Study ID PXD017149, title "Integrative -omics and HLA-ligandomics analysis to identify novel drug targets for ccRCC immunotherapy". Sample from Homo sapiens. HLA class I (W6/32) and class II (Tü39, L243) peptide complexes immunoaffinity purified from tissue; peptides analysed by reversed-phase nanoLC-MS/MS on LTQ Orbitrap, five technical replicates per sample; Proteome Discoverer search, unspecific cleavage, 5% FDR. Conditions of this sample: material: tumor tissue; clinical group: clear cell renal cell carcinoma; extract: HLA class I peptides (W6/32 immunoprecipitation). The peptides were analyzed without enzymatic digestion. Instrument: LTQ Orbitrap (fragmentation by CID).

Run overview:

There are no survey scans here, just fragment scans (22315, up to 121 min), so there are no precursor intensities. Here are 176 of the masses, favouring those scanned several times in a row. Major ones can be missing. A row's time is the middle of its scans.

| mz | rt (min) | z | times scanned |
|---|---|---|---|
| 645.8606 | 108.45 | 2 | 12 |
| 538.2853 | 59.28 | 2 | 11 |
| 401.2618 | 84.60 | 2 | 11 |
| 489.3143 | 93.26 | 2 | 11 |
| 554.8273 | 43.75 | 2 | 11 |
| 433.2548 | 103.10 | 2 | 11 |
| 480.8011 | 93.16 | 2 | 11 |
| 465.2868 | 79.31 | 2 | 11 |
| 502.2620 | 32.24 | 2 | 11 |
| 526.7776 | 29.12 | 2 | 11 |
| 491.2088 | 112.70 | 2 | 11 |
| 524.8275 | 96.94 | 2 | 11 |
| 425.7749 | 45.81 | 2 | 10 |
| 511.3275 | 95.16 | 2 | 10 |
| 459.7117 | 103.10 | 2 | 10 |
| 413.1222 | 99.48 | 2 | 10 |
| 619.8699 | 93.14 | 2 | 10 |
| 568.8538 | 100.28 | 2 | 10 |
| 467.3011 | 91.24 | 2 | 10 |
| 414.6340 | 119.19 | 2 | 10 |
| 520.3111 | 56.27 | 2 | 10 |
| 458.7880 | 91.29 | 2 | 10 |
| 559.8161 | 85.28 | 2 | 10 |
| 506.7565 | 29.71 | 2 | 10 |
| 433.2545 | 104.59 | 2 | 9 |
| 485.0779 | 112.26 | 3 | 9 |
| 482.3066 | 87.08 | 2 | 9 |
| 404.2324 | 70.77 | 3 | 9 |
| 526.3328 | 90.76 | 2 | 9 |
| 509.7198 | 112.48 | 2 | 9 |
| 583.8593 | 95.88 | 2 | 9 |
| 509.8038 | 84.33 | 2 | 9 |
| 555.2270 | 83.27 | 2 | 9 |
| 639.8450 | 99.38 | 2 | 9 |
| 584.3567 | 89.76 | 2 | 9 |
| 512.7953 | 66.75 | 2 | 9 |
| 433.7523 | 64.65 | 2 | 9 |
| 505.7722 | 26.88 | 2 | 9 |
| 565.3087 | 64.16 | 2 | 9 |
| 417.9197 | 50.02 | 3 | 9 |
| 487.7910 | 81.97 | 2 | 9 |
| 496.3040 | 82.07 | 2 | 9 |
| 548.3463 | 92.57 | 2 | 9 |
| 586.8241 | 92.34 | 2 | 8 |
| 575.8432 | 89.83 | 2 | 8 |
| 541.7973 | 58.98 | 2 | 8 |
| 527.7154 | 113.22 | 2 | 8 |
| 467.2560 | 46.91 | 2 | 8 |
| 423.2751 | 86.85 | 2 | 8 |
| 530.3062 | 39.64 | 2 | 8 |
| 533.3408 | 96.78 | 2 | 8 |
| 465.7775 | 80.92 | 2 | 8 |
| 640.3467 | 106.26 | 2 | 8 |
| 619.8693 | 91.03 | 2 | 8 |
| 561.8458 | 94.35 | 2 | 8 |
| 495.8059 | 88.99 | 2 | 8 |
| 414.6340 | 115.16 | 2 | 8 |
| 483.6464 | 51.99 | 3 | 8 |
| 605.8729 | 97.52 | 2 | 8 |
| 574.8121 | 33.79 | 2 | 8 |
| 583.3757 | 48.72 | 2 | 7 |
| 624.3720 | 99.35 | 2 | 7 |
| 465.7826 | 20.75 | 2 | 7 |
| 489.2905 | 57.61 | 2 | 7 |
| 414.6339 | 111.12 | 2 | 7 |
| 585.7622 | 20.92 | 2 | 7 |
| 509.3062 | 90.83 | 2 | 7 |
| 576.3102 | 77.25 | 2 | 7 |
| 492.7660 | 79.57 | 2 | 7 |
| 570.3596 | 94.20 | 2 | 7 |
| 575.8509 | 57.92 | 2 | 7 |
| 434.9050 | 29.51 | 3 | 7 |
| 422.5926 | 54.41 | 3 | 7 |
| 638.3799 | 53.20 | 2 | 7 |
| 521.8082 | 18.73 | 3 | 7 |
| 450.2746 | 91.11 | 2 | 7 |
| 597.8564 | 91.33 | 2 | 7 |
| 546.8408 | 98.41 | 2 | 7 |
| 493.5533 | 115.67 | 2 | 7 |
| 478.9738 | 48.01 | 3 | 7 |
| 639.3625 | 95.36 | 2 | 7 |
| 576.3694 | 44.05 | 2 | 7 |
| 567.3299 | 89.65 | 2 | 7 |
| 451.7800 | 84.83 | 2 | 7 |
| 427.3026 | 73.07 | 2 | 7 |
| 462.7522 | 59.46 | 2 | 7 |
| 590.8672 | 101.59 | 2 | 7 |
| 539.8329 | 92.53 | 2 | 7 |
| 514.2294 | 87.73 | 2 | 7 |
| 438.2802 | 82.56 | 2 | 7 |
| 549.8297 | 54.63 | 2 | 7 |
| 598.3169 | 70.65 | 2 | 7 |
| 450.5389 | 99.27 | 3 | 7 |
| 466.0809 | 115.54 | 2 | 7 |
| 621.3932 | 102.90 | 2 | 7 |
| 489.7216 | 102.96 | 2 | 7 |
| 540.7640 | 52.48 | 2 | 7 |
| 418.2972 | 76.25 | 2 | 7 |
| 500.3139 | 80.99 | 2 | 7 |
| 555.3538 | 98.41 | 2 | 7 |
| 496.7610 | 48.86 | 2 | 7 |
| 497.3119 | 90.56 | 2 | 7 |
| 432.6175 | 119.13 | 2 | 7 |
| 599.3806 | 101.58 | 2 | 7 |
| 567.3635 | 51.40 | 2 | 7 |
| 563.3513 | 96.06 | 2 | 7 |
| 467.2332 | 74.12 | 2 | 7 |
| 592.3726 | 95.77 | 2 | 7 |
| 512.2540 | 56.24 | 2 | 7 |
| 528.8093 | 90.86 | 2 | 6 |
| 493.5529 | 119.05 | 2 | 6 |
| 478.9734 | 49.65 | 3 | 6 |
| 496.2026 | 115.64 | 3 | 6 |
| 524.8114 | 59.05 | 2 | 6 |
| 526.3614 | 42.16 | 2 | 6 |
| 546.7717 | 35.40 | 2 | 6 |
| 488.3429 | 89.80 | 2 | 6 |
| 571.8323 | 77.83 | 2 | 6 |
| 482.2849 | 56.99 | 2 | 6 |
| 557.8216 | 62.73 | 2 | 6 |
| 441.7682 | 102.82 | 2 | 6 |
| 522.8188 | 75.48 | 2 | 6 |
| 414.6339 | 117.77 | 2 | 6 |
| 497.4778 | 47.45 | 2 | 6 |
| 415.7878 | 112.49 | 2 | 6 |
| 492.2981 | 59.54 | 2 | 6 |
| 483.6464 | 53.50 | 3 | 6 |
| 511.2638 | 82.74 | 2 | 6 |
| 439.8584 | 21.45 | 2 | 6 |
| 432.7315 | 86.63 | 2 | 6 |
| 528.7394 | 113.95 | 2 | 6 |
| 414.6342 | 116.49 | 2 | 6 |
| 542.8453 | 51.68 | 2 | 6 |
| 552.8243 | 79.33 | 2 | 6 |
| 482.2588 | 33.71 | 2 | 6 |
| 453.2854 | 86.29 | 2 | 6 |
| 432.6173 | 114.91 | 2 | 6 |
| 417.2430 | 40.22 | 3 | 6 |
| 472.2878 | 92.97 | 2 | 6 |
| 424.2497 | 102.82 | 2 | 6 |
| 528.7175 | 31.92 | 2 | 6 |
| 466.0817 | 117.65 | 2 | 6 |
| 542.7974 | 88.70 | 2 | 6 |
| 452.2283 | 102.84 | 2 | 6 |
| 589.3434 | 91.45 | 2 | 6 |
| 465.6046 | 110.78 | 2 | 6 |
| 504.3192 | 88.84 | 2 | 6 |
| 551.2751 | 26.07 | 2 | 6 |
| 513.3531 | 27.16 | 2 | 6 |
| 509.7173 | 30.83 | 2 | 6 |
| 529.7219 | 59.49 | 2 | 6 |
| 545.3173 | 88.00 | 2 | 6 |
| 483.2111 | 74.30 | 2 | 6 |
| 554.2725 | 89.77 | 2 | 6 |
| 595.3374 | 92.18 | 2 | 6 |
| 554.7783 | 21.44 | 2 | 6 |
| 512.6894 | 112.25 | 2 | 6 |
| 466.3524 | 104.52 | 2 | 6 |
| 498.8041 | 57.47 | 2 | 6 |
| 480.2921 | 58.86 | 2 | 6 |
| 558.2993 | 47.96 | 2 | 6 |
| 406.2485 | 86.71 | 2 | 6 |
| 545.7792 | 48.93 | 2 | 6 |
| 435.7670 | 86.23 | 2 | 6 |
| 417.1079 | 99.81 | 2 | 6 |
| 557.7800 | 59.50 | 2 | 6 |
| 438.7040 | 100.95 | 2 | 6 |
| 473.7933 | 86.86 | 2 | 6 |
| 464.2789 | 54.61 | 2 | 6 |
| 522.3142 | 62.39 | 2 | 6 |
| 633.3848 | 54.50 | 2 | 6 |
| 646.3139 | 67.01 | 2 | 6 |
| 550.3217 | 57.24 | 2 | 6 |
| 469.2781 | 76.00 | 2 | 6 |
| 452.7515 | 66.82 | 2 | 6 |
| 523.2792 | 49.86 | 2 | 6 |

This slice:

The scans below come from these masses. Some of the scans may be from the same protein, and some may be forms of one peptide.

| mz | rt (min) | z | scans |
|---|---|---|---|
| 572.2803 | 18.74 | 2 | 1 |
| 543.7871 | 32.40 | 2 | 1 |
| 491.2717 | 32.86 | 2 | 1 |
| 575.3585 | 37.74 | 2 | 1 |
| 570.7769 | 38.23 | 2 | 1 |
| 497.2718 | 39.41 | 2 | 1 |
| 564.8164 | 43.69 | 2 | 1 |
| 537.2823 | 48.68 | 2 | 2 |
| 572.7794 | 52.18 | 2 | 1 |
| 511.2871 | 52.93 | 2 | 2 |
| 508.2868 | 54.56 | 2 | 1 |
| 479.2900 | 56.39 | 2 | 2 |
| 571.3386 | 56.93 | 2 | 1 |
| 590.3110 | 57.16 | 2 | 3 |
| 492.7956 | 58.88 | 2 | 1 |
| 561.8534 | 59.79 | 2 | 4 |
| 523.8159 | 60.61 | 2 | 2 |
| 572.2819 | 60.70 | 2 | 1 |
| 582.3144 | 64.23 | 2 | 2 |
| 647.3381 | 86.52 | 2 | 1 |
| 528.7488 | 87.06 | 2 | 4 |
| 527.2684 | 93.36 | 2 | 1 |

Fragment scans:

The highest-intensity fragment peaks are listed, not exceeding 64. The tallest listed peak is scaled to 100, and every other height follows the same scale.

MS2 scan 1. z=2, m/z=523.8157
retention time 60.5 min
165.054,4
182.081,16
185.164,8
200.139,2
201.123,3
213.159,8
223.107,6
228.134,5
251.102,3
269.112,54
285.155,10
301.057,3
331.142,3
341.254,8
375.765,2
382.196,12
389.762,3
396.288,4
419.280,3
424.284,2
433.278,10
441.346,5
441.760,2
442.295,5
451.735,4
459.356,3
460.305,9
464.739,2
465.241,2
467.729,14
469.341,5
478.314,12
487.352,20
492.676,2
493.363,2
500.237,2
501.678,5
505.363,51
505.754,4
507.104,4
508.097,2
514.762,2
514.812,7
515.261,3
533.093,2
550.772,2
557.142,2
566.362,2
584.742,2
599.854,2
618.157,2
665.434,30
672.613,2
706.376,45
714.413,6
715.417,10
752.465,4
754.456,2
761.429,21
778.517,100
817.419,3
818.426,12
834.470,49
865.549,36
Best hit: VLKPNIISY
Confidence in the match: 99%
From: Switch-associated protein 70 (SWAP70, Q9UH65)
Peak annotations: 778.517 (b7), 269.112 (y2), 834.470 (y7), 706.376 (y6), 865.549 (b8), 665.434 (b6), 182.081 (y1), 382.196 (y3), 433.278 (b8^2+), 213.159 (b2), 185.164 (a2), 341.254 (b3), 514.812 (parent-H2O^2+), 228.134 (NI internal), 389.762 (b7^2+), 251.102 (y2-H2O), 201.123 (IS internal), 200.139 (NI-CO internal)

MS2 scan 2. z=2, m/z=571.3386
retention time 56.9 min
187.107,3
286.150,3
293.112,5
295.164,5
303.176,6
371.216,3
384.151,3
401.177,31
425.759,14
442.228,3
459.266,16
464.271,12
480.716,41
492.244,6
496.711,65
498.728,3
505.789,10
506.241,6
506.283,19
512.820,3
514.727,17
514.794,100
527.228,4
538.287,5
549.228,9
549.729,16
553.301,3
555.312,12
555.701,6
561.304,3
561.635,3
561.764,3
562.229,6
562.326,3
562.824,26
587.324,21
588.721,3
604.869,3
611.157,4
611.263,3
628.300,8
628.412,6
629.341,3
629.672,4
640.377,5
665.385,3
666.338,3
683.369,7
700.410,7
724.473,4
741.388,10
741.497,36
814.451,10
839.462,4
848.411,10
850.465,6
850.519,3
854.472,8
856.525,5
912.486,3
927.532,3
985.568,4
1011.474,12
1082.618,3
Best hit: REDQVILRL
Confidence in the match: 99%
From: Epithelial splicing regulatory protein 2 (ESRP2, Q9H6T0)
Peak annotations: 741.497 (y6), 401.177 (b3), 562.824 (parent-NH3^2+), 505.789 (b8^2+), 741.388 (b6), 628.300 (b5), 854.472 (b7), 856.525 (y7), 985.568 (y8), 724.473 (y6-NH3), 562.326 (parent-H2O^2+), 384.151 (b3-NH3), 286.150 (b2)
Apparently also in the isolation window: DVLNIQGVQR [z=2] - 303.176 (y2), 442.228 (b4), 459.266 (y4), 555.312 (b5), 587.324 (y5), 683.369 (b6), 700.410 (y6), 814.451 (y7), 839.462 (b8), 927.532 (y8)

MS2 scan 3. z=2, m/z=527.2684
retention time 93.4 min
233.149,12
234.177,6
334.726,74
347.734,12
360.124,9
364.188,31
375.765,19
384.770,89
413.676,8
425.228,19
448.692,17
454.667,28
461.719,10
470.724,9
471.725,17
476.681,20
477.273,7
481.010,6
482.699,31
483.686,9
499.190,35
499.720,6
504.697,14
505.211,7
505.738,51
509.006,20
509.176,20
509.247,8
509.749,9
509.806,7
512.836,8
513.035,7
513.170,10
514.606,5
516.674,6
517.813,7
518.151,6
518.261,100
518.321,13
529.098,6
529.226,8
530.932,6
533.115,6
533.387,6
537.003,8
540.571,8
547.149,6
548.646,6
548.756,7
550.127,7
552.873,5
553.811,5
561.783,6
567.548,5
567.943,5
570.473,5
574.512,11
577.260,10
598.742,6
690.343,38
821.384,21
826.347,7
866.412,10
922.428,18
Best hit: FSVENIMTL
Confidence in the match: 99%
From: Forkhead box protein C2 (FOXC2, Q99958)
Peak annotations: 518.261 (parent-H2O^2+), 690.343 (b6), 364.188 (y3), 821.384 (b7), 922.428 (b8), 233.149 (y2), 577.260 (b5), 477.273 (y4)

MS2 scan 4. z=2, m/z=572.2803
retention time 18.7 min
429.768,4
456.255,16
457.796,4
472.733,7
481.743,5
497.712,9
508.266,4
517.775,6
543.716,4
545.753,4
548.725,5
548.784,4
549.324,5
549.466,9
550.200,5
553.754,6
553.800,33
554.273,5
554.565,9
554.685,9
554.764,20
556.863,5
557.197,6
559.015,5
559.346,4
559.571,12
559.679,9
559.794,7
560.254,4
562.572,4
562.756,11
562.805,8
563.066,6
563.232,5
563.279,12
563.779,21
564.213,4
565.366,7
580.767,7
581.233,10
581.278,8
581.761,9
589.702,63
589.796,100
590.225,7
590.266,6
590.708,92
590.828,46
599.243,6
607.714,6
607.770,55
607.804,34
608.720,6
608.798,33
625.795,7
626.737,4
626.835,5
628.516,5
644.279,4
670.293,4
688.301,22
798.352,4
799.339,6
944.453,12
Best hit: AQKQPGHTNY
Confidence in the match: 45%
From: Retinoic acid-induced protein 1 (RAI1, Q7Z5J4), if the peptide is right
Peak annotations: 688.301 (y6), 456.255 (b4), 944.453 (y8), 563.279 (parent-H2O^2+), 472.733 (y8^2+), 799.339 (y7-NH3), 481.743 (b9^2+), 670.293 (y6-H2O), 798.352 (y7-H2O)

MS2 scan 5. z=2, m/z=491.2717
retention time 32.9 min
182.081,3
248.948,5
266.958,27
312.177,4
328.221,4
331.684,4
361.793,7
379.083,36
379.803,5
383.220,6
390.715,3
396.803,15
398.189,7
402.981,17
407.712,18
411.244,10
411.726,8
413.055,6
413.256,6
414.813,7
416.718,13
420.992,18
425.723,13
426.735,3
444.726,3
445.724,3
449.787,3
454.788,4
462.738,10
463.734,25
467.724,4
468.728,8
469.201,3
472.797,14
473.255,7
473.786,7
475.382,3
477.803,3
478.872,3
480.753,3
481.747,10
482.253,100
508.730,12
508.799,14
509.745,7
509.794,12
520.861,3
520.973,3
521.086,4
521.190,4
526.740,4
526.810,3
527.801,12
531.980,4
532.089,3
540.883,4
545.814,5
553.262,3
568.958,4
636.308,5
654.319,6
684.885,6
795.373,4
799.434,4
Best hit: HEKASTPVL
Confidence in the match: 85%
From: Transducin-like enhancer protein 1 (TLE1, Q04724)
Peak annotations: 425.723 (b8^2+), 416.718 (b8-H2O^2+), 654.319 (b6), 636.308 (b6-H2O), 328.221 (y3), 553.262 (b5)

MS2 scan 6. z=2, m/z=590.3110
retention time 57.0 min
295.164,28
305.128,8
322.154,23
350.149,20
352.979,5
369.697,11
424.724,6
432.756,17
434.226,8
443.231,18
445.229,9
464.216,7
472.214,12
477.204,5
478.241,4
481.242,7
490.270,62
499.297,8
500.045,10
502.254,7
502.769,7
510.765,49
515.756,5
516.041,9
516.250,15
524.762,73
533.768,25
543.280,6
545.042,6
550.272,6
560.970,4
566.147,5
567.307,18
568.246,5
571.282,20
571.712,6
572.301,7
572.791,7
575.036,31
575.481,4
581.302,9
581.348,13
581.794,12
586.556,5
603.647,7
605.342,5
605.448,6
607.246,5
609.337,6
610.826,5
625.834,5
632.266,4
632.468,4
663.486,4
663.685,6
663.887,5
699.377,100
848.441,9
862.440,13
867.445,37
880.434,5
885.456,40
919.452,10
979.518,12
Best hit: AEDRVKWYL
Confidence in the match: 99%
From: Ceruloplasmin (CP, P00450)
Peak annotations: 699.377 (b6), 524.762 (b8^2+), 490.270 (y7^2+), 885.456 (b7), 867.445 (b7-H2O), 295.164 (y2), 322.154 (WY-CO internal), 350.149 (WY internal), 571.282 (b5), 443.231 (b7^2+), 432.756 (y6^2+), 516.250 (b8-NH3^2+), 472.214 (b4), 581.794 (parent-NH3^2+), 581.302 (parent-H2O^2+), 434.226 (b7-H2O^2+), 499.297 (DRVK internal), 481.242 (y3), 609.337 (y4), 515.756 (b8-H2O^2+), 478.241 (KWY internal)

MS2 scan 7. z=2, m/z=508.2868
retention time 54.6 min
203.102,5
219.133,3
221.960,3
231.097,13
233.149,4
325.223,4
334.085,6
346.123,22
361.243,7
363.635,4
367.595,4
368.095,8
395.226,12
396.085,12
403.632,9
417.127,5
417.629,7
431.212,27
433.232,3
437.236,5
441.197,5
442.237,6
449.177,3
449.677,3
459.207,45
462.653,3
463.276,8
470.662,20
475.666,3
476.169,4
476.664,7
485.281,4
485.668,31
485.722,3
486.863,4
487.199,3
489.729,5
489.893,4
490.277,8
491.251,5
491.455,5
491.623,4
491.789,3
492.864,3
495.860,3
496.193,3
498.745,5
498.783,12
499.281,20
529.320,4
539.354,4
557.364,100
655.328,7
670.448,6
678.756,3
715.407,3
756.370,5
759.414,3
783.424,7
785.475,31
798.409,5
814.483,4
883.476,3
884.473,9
Best hit: TEDIPVKTL
Confidence in the match: 99%
From: Isoleucine--tRNA ligase, cytoplasmic (IARS1, P41252)
Peak annotations: 557.364 (y5), 459.207 (b4), 785.475 (y7), 431.212 (a4), 346.123 (b3), 499.281 (parent-H2O^2+), 231.097 (b2), 884.473 (b8), 783.424 (b7), 361.243 (y3), 655.328 (b6), 670.448 (y6), 441.197 (b4-H2O), 203.102 (a2), 325.223 (PVK internal), 539.354 (y5-H2O), 233.149 (y2)

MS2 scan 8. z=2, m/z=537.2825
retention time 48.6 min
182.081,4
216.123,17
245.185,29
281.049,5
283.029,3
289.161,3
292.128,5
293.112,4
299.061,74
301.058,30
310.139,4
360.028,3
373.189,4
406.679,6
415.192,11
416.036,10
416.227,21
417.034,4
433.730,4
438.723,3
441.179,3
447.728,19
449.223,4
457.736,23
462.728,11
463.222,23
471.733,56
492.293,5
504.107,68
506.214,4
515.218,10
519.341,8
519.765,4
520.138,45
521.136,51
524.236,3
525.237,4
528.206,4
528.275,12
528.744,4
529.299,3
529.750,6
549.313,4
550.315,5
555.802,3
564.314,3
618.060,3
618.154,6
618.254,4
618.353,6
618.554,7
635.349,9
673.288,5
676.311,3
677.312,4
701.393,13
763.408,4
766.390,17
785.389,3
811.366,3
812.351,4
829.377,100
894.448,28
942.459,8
Best hit: SEDRNAGVIL
Confidence in the match: 70%
Competing matches: EERREELL (5%)
The fragments do not clearly separate these candidates.
From: Nicotinamide/nicotinic acid mononucleotide adenylyltransferase 1 (NMNAT1, Q9HAN9), if the peptide is right
Peak annotations for the leading candidate: 829.377 (b8), 471.733 (b9^2+), 245.185 (y2), 463.222 (b9-NH3^2+), 528.275 (parent-H2O^2+), 415.192 (b8^2+), 462.728 (b9-H2O^2+), 515.218 (EDRN internal), 942.459 (b9), 406.679 (b8-NH3^2+), 673.288 (b6), 293.112 (b5-NH3^2+), 812.351 (b8-NH3), 811.366 (b8-H2O)

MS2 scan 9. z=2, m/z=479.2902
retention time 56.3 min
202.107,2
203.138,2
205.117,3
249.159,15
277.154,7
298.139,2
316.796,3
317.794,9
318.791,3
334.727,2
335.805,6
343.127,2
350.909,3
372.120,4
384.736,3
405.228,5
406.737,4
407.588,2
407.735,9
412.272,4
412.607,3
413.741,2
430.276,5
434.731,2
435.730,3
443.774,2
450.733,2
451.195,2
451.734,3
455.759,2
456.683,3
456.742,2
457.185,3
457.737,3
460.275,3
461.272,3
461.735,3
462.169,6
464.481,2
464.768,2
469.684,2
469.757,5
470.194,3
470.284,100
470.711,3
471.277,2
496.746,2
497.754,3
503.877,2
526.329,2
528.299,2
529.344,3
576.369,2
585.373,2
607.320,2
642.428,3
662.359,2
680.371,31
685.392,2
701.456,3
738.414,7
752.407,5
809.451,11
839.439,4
Best hit: QQKLGSLAL
Confidence in the match: 60%
From: Hsp90 co-chaperone Cdc37-like 1 (CDC37L1, Q7L3B6), if the peptide is right
Peak annotations: 470.284 (parent-H2O^2+), 809.451 (b8-NH3), 738.414 (b7-NH3), 405.228 (b8-NH3^2+), 701.456 (y7), 460.275 (y5), 203.138 (y2), 413.741 (b8^2+)

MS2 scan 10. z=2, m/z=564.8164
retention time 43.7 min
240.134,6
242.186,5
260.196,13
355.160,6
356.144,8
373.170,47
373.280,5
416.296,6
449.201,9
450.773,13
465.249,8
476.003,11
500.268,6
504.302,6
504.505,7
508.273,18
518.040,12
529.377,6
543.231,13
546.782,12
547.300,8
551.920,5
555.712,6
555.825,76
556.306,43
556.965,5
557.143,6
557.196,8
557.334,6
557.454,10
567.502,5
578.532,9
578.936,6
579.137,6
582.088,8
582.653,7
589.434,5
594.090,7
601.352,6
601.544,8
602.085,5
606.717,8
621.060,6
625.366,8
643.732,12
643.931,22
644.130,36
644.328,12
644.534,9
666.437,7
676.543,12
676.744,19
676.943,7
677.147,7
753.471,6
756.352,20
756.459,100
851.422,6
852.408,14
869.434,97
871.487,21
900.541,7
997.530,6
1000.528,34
Best hit: KEDPNTALKL
Confidence in the match: 99%
From: G-protein coupled receptor-associated sorting protein 2 (GPRASP2, Q96D09)
Peak annotations: 756.459 (y7), 869.434 (b8), 373.170 (b3), 556.306 (parent-NH3^2+), 1000.528 (y9), 871.487 (y8), 756.352 (b7), 852.408 (b8-NH3), 260.196 (y2), 356.144 (b3-NH3), 625.366 (PNTALK internal), 851.422 (b8-H2O), 355.160 (b3-H2O), 997.530 (b9), 240.134 (b2-H2O), 373.280 (y3), 242.186 (y2-H2O)
Apparently also in the isolation window: EVFSHILKR [z=2] - 416.296 (y3), 529.377 (y4), 666.437 (y5), 753.471 (y6), 900.541 (y7)

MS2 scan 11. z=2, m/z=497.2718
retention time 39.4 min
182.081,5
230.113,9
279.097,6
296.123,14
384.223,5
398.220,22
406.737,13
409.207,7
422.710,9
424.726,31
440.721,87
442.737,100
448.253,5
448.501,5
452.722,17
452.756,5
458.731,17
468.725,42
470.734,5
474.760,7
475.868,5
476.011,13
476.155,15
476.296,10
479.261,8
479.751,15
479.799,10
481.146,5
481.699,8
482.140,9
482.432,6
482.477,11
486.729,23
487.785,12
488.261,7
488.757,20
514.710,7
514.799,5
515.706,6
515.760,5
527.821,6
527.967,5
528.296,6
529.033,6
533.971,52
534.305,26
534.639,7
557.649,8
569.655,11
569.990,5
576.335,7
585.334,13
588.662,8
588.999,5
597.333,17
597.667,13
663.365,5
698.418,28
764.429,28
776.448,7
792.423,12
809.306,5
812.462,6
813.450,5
Best hit: TQKQVLNY
Confidence in the match: 98%
From: DNA-directed RNA polymerase I subunit RPA2 (POLR1B, Q9H9Y6)
Peak annotations: 764.429 (y6), 698.418 (b6), 398.220 (b7-NH3^2+), 488.757 (parent-NH3^2+), 296.123 (y2), 406.737 (b7^2+), 585.334 (b5), 230.113 (b2), 409.207 (y3), 488.261 (parent-H2O^2+), 279.097 (y2-NH3), 812.462 (b7), 182.081 (y1)

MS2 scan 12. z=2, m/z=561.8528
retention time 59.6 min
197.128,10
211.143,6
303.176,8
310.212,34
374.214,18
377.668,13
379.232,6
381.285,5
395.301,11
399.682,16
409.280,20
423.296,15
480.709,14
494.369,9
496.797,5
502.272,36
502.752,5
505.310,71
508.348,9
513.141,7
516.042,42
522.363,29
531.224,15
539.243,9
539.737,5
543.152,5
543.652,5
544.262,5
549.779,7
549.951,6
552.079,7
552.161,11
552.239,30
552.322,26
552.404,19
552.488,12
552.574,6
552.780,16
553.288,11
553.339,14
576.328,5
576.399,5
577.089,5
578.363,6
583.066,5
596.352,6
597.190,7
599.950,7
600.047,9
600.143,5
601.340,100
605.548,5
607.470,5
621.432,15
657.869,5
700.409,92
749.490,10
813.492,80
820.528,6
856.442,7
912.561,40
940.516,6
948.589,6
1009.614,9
Best hit: IPVLVVQAQR
Confidence in the match: 99%
From: Interferon-induced transmembrane protein 2 (IFITM2, Q01629)
Peak annotations: 601.340 (y5), 700.409 (y6), 813.492 (y7), 505.310 (y9^2+), 912.561 (y8), 502.272 (y4), 310.212 (b3), 522.363 (b5), 409.280 (PVLV internal), 374.214 (y3), 621.432 (b6), 423.296 (b4), 553.339 (parent-NH3^2+), 395.301 (a4), 197.128 (PV internal), 749.490 (b7), 1009.614 (y9), 494.369 (a5), 508.348 (PVLVV internal), 303.176 (y2), 211.143 (b2), 820.528 (b8), 948.589 (b9), 496.797 (y9-NH3^2+)

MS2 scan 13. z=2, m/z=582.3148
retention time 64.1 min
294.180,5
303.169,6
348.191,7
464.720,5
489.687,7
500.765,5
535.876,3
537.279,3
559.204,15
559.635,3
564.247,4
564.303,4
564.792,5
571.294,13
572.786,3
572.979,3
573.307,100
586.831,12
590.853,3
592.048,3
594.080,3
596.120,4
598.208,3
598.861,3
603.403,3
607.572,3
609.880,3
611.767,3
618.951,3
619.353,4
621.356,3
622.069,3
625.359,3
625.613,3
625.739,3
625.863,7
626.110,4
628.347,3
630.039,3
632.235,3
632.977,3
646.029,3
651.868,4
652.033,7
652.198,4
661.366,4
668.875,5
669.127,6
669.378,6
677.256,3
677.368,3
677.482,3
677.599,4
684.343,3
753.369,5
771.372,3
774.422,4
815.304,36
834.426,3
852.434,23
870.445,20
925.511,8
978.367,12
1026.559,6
Best hit: HTANIFSVKF
Confidence in the match: 99%
From: WD and tetratricopeptide repeats protein 1 (WDTC1, Q8N5D0)
Peak annotations: 573.307 (parent-H2O^2+), 852.434 (b8-H2O), 870.445 (b8), 925.511 (y8), 348.191 (IFS internal), 1026.559 (y9), 294.180 (y2), 753.369 (b7-H2O), 771.372 (b7), 684.343 (b6), 537.279 (b5)

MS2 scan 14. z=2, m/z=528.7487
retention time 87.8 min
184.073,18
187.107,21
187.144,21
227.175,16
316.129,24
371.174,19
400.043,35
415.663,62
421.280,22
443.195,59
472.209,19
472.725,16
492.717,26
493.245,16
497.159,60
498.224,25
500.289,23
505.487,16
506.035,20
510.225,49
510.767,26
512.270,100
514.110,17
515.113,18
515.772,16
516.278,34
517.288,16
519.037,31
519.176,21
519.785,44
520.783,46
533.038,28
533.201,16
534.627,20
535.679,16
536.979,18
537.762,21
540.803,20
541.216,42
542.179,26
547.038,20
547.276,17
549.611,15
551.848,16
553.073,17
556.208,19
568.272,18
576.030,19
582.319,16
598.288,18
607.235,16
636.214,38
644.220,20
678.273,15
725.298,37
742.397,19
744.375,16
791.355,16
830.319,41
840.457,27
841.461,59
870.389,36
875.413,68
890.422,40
Best hit: AIFPSPMMY
Confidence in the match: 90%
From: Bifunctional 3'-phosphoadenosine 5'-phosphosulfate synthase 1 (PAPSS1, O43252)
Peak annotations: 875.413 (b8), 541.216 (y4), 725.298 (y6), 516.278 (b5), 744.375 (b7)
Apparently also in the isolation window: SEENFAIVF [z=2] - 607.235 (b5), 678.273 (b6), 791.355 (b7), 890.422 (b8)

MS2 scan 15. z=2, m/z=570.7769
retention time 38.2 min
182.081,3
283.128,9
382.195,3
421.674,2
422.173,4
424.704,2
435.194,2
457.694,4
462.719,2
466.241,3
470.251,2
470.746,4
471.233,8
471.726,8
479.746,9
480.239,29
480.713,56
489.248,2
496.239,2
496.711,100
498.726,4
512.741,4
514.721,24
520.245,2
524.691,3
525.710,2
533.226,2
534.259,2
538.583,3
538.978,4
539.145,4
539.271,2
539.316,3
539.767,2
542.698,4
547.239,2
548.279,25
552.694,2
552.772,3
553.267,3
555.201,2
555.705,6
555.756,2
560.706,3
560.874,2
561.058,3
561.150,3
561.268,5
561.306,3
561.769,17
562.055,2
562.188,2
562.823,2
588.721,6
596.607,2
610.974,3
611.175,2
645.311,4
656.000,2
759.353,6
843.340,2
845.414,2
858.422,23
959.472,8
Best hit: GMQRATNVTY
Confidence in the match: 90%
From: Bifunctional 3'-phosphoadenosine 5'-phosphosulfate synthase 1 (PAPSS1, O43252)
Peak annotations: 480.239 (b9^2+), 858.422 (b8), 561.769 (parent-H2O^2+), 283.128 (y2), 959.472 (b9), 471.233 (b9-H2O^2+), 471.726 (b9-NH3^2+), 759.353 (b7), 645.311 (b6), 182.081 (y1), 382.195 (y3), 496.239 (y4)

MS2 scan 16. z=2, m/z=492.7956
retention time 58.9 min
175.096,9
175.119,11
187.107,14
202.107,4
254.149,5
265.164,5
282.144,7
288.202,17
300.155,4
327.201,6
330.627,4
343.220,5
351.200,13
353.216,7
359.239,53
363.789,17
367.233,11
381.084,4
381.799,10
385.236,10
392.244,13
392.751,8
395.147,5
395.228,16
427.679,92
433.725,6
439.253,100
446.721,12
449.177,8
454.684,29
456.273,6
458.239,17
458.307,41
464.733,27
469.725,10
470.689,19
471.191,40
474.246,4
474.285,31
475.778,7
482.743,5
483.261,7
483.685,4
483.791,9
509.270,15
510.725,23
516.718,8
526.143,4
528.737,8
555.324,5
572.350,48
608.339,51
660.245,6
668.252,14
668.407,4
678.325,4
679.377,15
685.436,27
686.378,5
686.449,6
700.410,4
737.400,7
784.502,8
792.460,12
Best hit: EAVLNVALR
Confidence in the match: 99%
From: RING finger protein 145 (RNF145, Q96MT1)
Peak annotations: 359.239 (y3), 608.339 (b6-H2O), 572.350 (y5), 458.307 (y4), 685.436 (y6), 288.202 (y2), 395.228 (b4-H2O), 679.377 (b7-H2O), 509.270 (b5-H2O), 792.460 (b8-H2O), 175.119 (y1), 483.791 (parent-H2O^2+), 784.502 (y7), 392.751 (y7^2+), 282.144 (b3-H2O), 327.201 (VLN internal), 555.324 (y5-NH3), 343.220 (y6^2+), 300.155 (b3), 668.407 (y6-NH3)

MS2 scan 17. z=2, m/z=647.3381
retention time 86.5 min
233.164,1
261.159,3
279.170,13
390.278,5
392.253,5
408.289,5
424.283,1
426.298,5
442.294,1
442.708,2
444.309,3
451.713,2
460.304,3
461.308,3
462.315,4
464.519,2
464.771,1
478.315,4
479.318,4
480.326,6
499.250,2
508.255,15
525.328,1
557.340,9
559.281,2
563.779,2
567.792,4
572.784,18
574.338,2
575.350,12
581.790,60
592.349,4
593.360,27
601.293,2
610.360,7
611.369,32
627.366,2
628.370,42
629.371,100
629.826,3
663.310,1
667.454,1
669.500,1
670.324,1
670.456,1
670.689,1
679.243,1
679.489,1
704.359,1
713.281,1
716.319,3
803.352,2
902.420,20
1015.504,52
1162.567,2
Best hit: REDSLDSVLFL
Confidence in the match: 99%
From: Cullin-4A (CUL4A, Q13619) (or a close relative)
Peak annotations: 581.790 (b10^2+), 1015.504 (b9), 902.420 (b8), 572.784 (b10-H2O^2+), 508.255 (b9^2+), 279.170 (y2), 392.253 (y3), 716.319 (b6), 261.159 (y2-H2O), 1162.567 (b10), 451.713 (b8^2+), 803.352 (b7), 601.293 (b5), 442.708 (b8-H2O^2+), 499.250 (b9-H2O^2+)

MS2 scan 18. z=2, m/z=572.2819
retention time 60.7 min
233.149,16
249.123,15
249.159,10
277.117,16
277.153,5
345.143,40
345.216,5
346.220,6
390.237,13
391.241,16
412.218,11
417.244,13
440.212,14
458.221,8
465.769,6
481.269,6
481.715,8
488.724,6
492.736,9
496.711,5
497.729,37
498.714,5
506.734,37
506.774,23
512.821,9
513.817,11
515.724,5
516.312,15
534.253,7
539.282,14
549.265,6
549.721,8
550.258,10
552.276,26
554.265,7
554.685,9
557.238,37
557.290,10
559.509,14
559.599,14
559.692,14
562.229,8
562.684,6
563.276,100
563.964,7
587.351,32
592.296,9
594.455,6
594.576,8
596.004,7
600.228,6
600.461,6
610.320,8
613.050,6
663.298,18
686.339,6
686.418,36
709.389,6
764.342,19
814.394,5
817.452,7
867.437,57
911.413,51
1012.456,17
Best hit: FEKEETFTL
Confidence in the match: 99%
From: Coatomer subunit gamma-1 (COPG1, Q9Y678)
Peak annotations: 563.276 (parent-H2O^2+), 867.437 (y7), 911.413 (b7), 497.729 (b8-H2O^2+), 506.734 (b8^2+), 764.342 (b6), 663.298 (b5), 1012.456 (b8), 233.149 (y2), 277.117 (b2), 249.123 (a2), 592.296 (y5-H2O), 534.253 (b4), 481.269 (y4)

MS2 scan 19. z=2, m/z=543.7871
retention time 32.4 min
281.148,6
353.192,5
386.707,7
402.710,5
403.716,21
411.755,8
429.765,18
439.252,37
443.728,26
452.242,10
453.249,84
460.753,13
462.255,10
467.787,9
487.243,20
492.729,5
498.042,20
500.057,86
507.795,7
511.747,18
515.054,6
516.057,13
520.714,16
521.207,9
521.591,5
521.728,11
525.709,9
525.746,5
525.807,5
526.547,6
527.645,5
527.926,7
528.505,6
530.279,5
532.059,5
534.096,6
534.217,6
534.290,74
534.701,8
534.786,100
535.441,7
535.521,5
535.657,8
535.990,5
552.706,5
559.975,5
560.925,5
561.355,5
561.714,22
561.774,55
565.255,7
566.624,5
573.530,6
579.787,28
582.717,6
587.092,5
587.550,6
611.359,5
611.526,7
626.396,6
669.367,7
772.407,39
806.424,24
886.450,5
Best hit: ISNPTRHVY
Confidence in the match: 95%
From: Transducin-like enhancer protein 1 (TLE1, Q04724) (or a close relative)
Peak annotations: 534.786 (parent-H2O^2+), 453.249 (b8^2+), 772.407 (y6), 443.728 (y7^2+), 806.424 (b7), 403.716 (b7^2+), 487.243 (y8^2+), 386.707 (y6^2+), 669.367 (b6), 281.148 (y2), 886.450 (y7)

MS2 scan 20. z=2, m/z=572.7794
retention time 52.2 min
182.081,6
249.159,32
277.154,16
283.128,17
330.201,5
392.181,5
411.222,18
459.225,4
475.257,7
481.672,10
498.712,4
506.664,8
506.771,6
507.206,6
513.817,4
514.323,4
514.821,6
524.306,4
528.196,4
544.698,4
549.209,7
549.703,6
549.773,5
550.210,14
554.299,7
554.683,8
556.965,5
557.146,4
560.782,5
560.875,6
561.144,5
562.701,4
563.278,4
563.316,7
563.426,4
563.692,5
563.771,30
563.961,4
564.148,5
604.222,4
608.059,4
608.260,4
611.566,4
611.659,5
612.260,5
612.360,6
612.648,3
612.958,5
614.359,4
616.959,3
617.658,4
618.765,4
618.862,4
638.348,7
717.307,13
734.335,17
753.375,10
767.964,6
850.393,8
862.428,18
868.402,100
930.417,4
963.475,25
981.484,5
Best hit: YLDDNIKTY
Confidence in the match: 99%
From: Ceruloplasmin (CP, P00450)
Peak annotations: 868.402 (y7), 249.159 (a2), 563.771 (parent-H2O^2+), 963.475 (b8), 862.428 (b7), 411.222 (y3), 283.128 (y2), 734.335 (b6), 277.154 (b2), 717.307 (b6-NH3), 753.375 (y6), 850.393 (y7-H2O), 638.348 (y5), 182.081 (y1), 507.206 (b4), 981.484 (y8), 392.181 (b3), 604.222 (b5-NH3), 524.306 (y4)

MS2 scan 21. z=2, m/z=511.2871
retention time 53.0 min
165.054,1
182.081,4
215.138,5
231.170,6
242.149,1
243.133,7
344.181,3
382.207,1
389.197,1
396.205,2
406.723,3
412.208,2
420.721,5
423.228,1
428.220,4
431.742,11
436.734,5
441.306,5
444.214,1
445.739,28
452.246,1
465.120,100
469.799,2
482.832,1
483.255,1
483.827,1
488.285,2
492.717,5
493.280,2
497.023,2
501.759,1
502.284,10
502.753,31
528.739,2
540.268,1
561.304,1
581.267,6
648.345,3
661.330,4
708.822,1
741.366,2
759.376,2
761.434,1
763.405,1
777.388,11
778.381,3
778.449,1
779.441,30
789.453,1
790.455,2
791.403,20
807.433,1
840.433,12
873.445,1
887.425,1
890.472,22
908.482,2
Best hit: IESNHPIVL
Confidence in the match: 99%
From: Importin-5 (IPO5, O00410)
Peak annotations: 779.441 (y7), 445.739 (b8^2+), 890.472 (b8), 791.403 (b7), 502.284 (parent-H2O^2+), 243.133 (b2), 581.267 (b5), 231.170 (y2), 215.138 (a2), 441.306 (y4), 436.734 (b8-H2O^2+), 908.482 (y8), 396.205 (b7^2+), 763.405 (a7), 873.445 (b8-NH3), 761.434 (y7-H2O)

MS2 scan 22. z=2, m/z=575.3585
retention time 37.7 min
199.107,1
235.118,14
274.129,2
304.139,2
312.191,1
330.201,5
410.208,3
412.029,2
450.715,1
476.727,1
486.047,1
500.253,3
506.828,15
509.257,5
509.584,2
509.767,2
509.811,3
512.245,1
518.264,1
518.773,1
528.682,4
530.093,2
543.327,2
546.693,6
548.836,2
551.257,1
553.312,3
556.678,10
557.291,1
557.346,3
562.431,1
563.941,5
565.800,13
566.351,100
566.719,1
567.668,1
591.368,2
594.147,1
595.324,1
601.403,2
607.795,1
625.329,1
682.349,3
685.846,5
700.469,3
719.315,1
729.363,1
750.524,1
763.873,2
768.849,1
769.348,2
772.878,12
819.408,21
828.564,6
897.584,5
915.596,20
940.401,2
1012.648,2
Best hit: HPSKVVITRL
Confidence in the match: 99%
From: Ribosomal protein uL24-like (RPL26L1, Q9UNX3) (or a close relative)
Peak annotations: 566.351 (parent-H2O^2+), 915.596 (y8), 506.828 (y9^2+), 235.118 (b2), 828.564 (y7), 897.584 (y8-H2O), 700.469 (y6), 509.811 (b9^2+), 601.403 (y5), 1012.648 (y9), 304.139 (b3-H2O)

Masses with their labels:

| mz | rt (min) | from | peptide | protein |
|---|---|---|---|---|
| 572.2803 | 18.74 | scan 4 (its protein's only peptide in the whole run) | AQKQPGHTNY (only a guess) | RAI1, if the peptide is right (rests on one peptide) |
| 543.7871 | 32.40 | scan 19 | ISNPTRHVY | TLE1 (or a close relative) |
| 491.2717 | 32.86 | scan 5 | HEKASTPVL | TLE1 |
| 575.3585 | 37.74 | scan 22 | HPSKVVITRL | RPL26L1 (or a close relative) |
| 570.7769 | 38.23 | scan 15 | GMQRATNVTY | PAPSS1 |
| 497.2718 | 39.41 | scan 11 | TQKQVLNY | POLR1B |
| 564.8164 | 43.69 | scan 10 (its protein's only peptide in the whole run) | KEDPNTALKL | GPRASP2 (rests on one peptide) |
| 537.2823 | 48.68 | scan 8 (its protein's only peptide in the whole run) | SEDRNAGVIL (uncertain) | NMNAT1, if the peptide is right (rests on one peptide) |
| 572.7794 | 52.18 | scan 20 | YLDDNIKTY | CP |
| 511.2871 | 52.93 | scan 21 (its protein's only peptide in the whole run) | IESNHPIVL | IPO5 (rests on one peptide) |
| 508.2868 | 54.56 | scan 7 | TEDIPVKTL | IARS1 |
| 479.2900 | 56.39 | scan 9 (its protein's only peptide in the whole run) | QQKLGSLAL (uncertain) | CDC37L1, if the peptide is right (rests on one peptide) |
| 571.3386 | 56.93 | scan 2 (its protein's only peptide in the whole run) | REDQVILRL | ESRP2 (rests on one peptide) |
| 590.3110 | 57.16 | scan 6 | AEDRVKWYL | CP |
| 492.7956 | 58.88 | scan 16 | EAVLNVALR | RNF145 |
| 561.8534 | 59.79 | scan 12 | IPVLVVQAQR | IFITM2 |
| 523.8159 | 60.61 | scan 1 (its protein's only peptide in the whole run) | VLKPNIISY | SWAP70 (rests on one peptide) |
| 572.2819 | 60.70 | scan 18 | FEKEETFTL | COPG1 |
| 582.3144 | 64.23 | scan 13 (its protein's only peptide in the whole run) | HTANIFSVKF | WDTC1 (rests on one peptide) |
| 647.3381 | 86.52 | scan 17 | REDSLDSVLFL | CUL4A (or a close relative) |
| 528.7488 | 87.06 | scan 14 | AIFPSPMMY | PAPSS1 |
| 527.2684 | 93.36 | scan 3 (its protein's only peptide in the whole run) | FSVENIMTL | FOXC2 (rests on one peptide) |

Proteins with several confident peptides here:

- Scans 5 and 19: 2 peptides of Transducin-like enhancer protein 1 (TLE1, Q04724). These scans cover residues 307-315 and 492-500 of its 770 residues. 1 of the peptides could also come from a close relative.
- Scans 6 and 20: 2 peptides of Ceruloplasmin (CP, P00450). These scans cover residues 277-285 and 930-938 of its 1065 residues.
- Scans 14 and 15: 2 peptides of Bifunctional 3'-phosphoadenosine 5'-phosphosulfate synthase 1 (PAPSS1, O43252). These scans cover residues 21-30 and 489-497 of its 624 residues.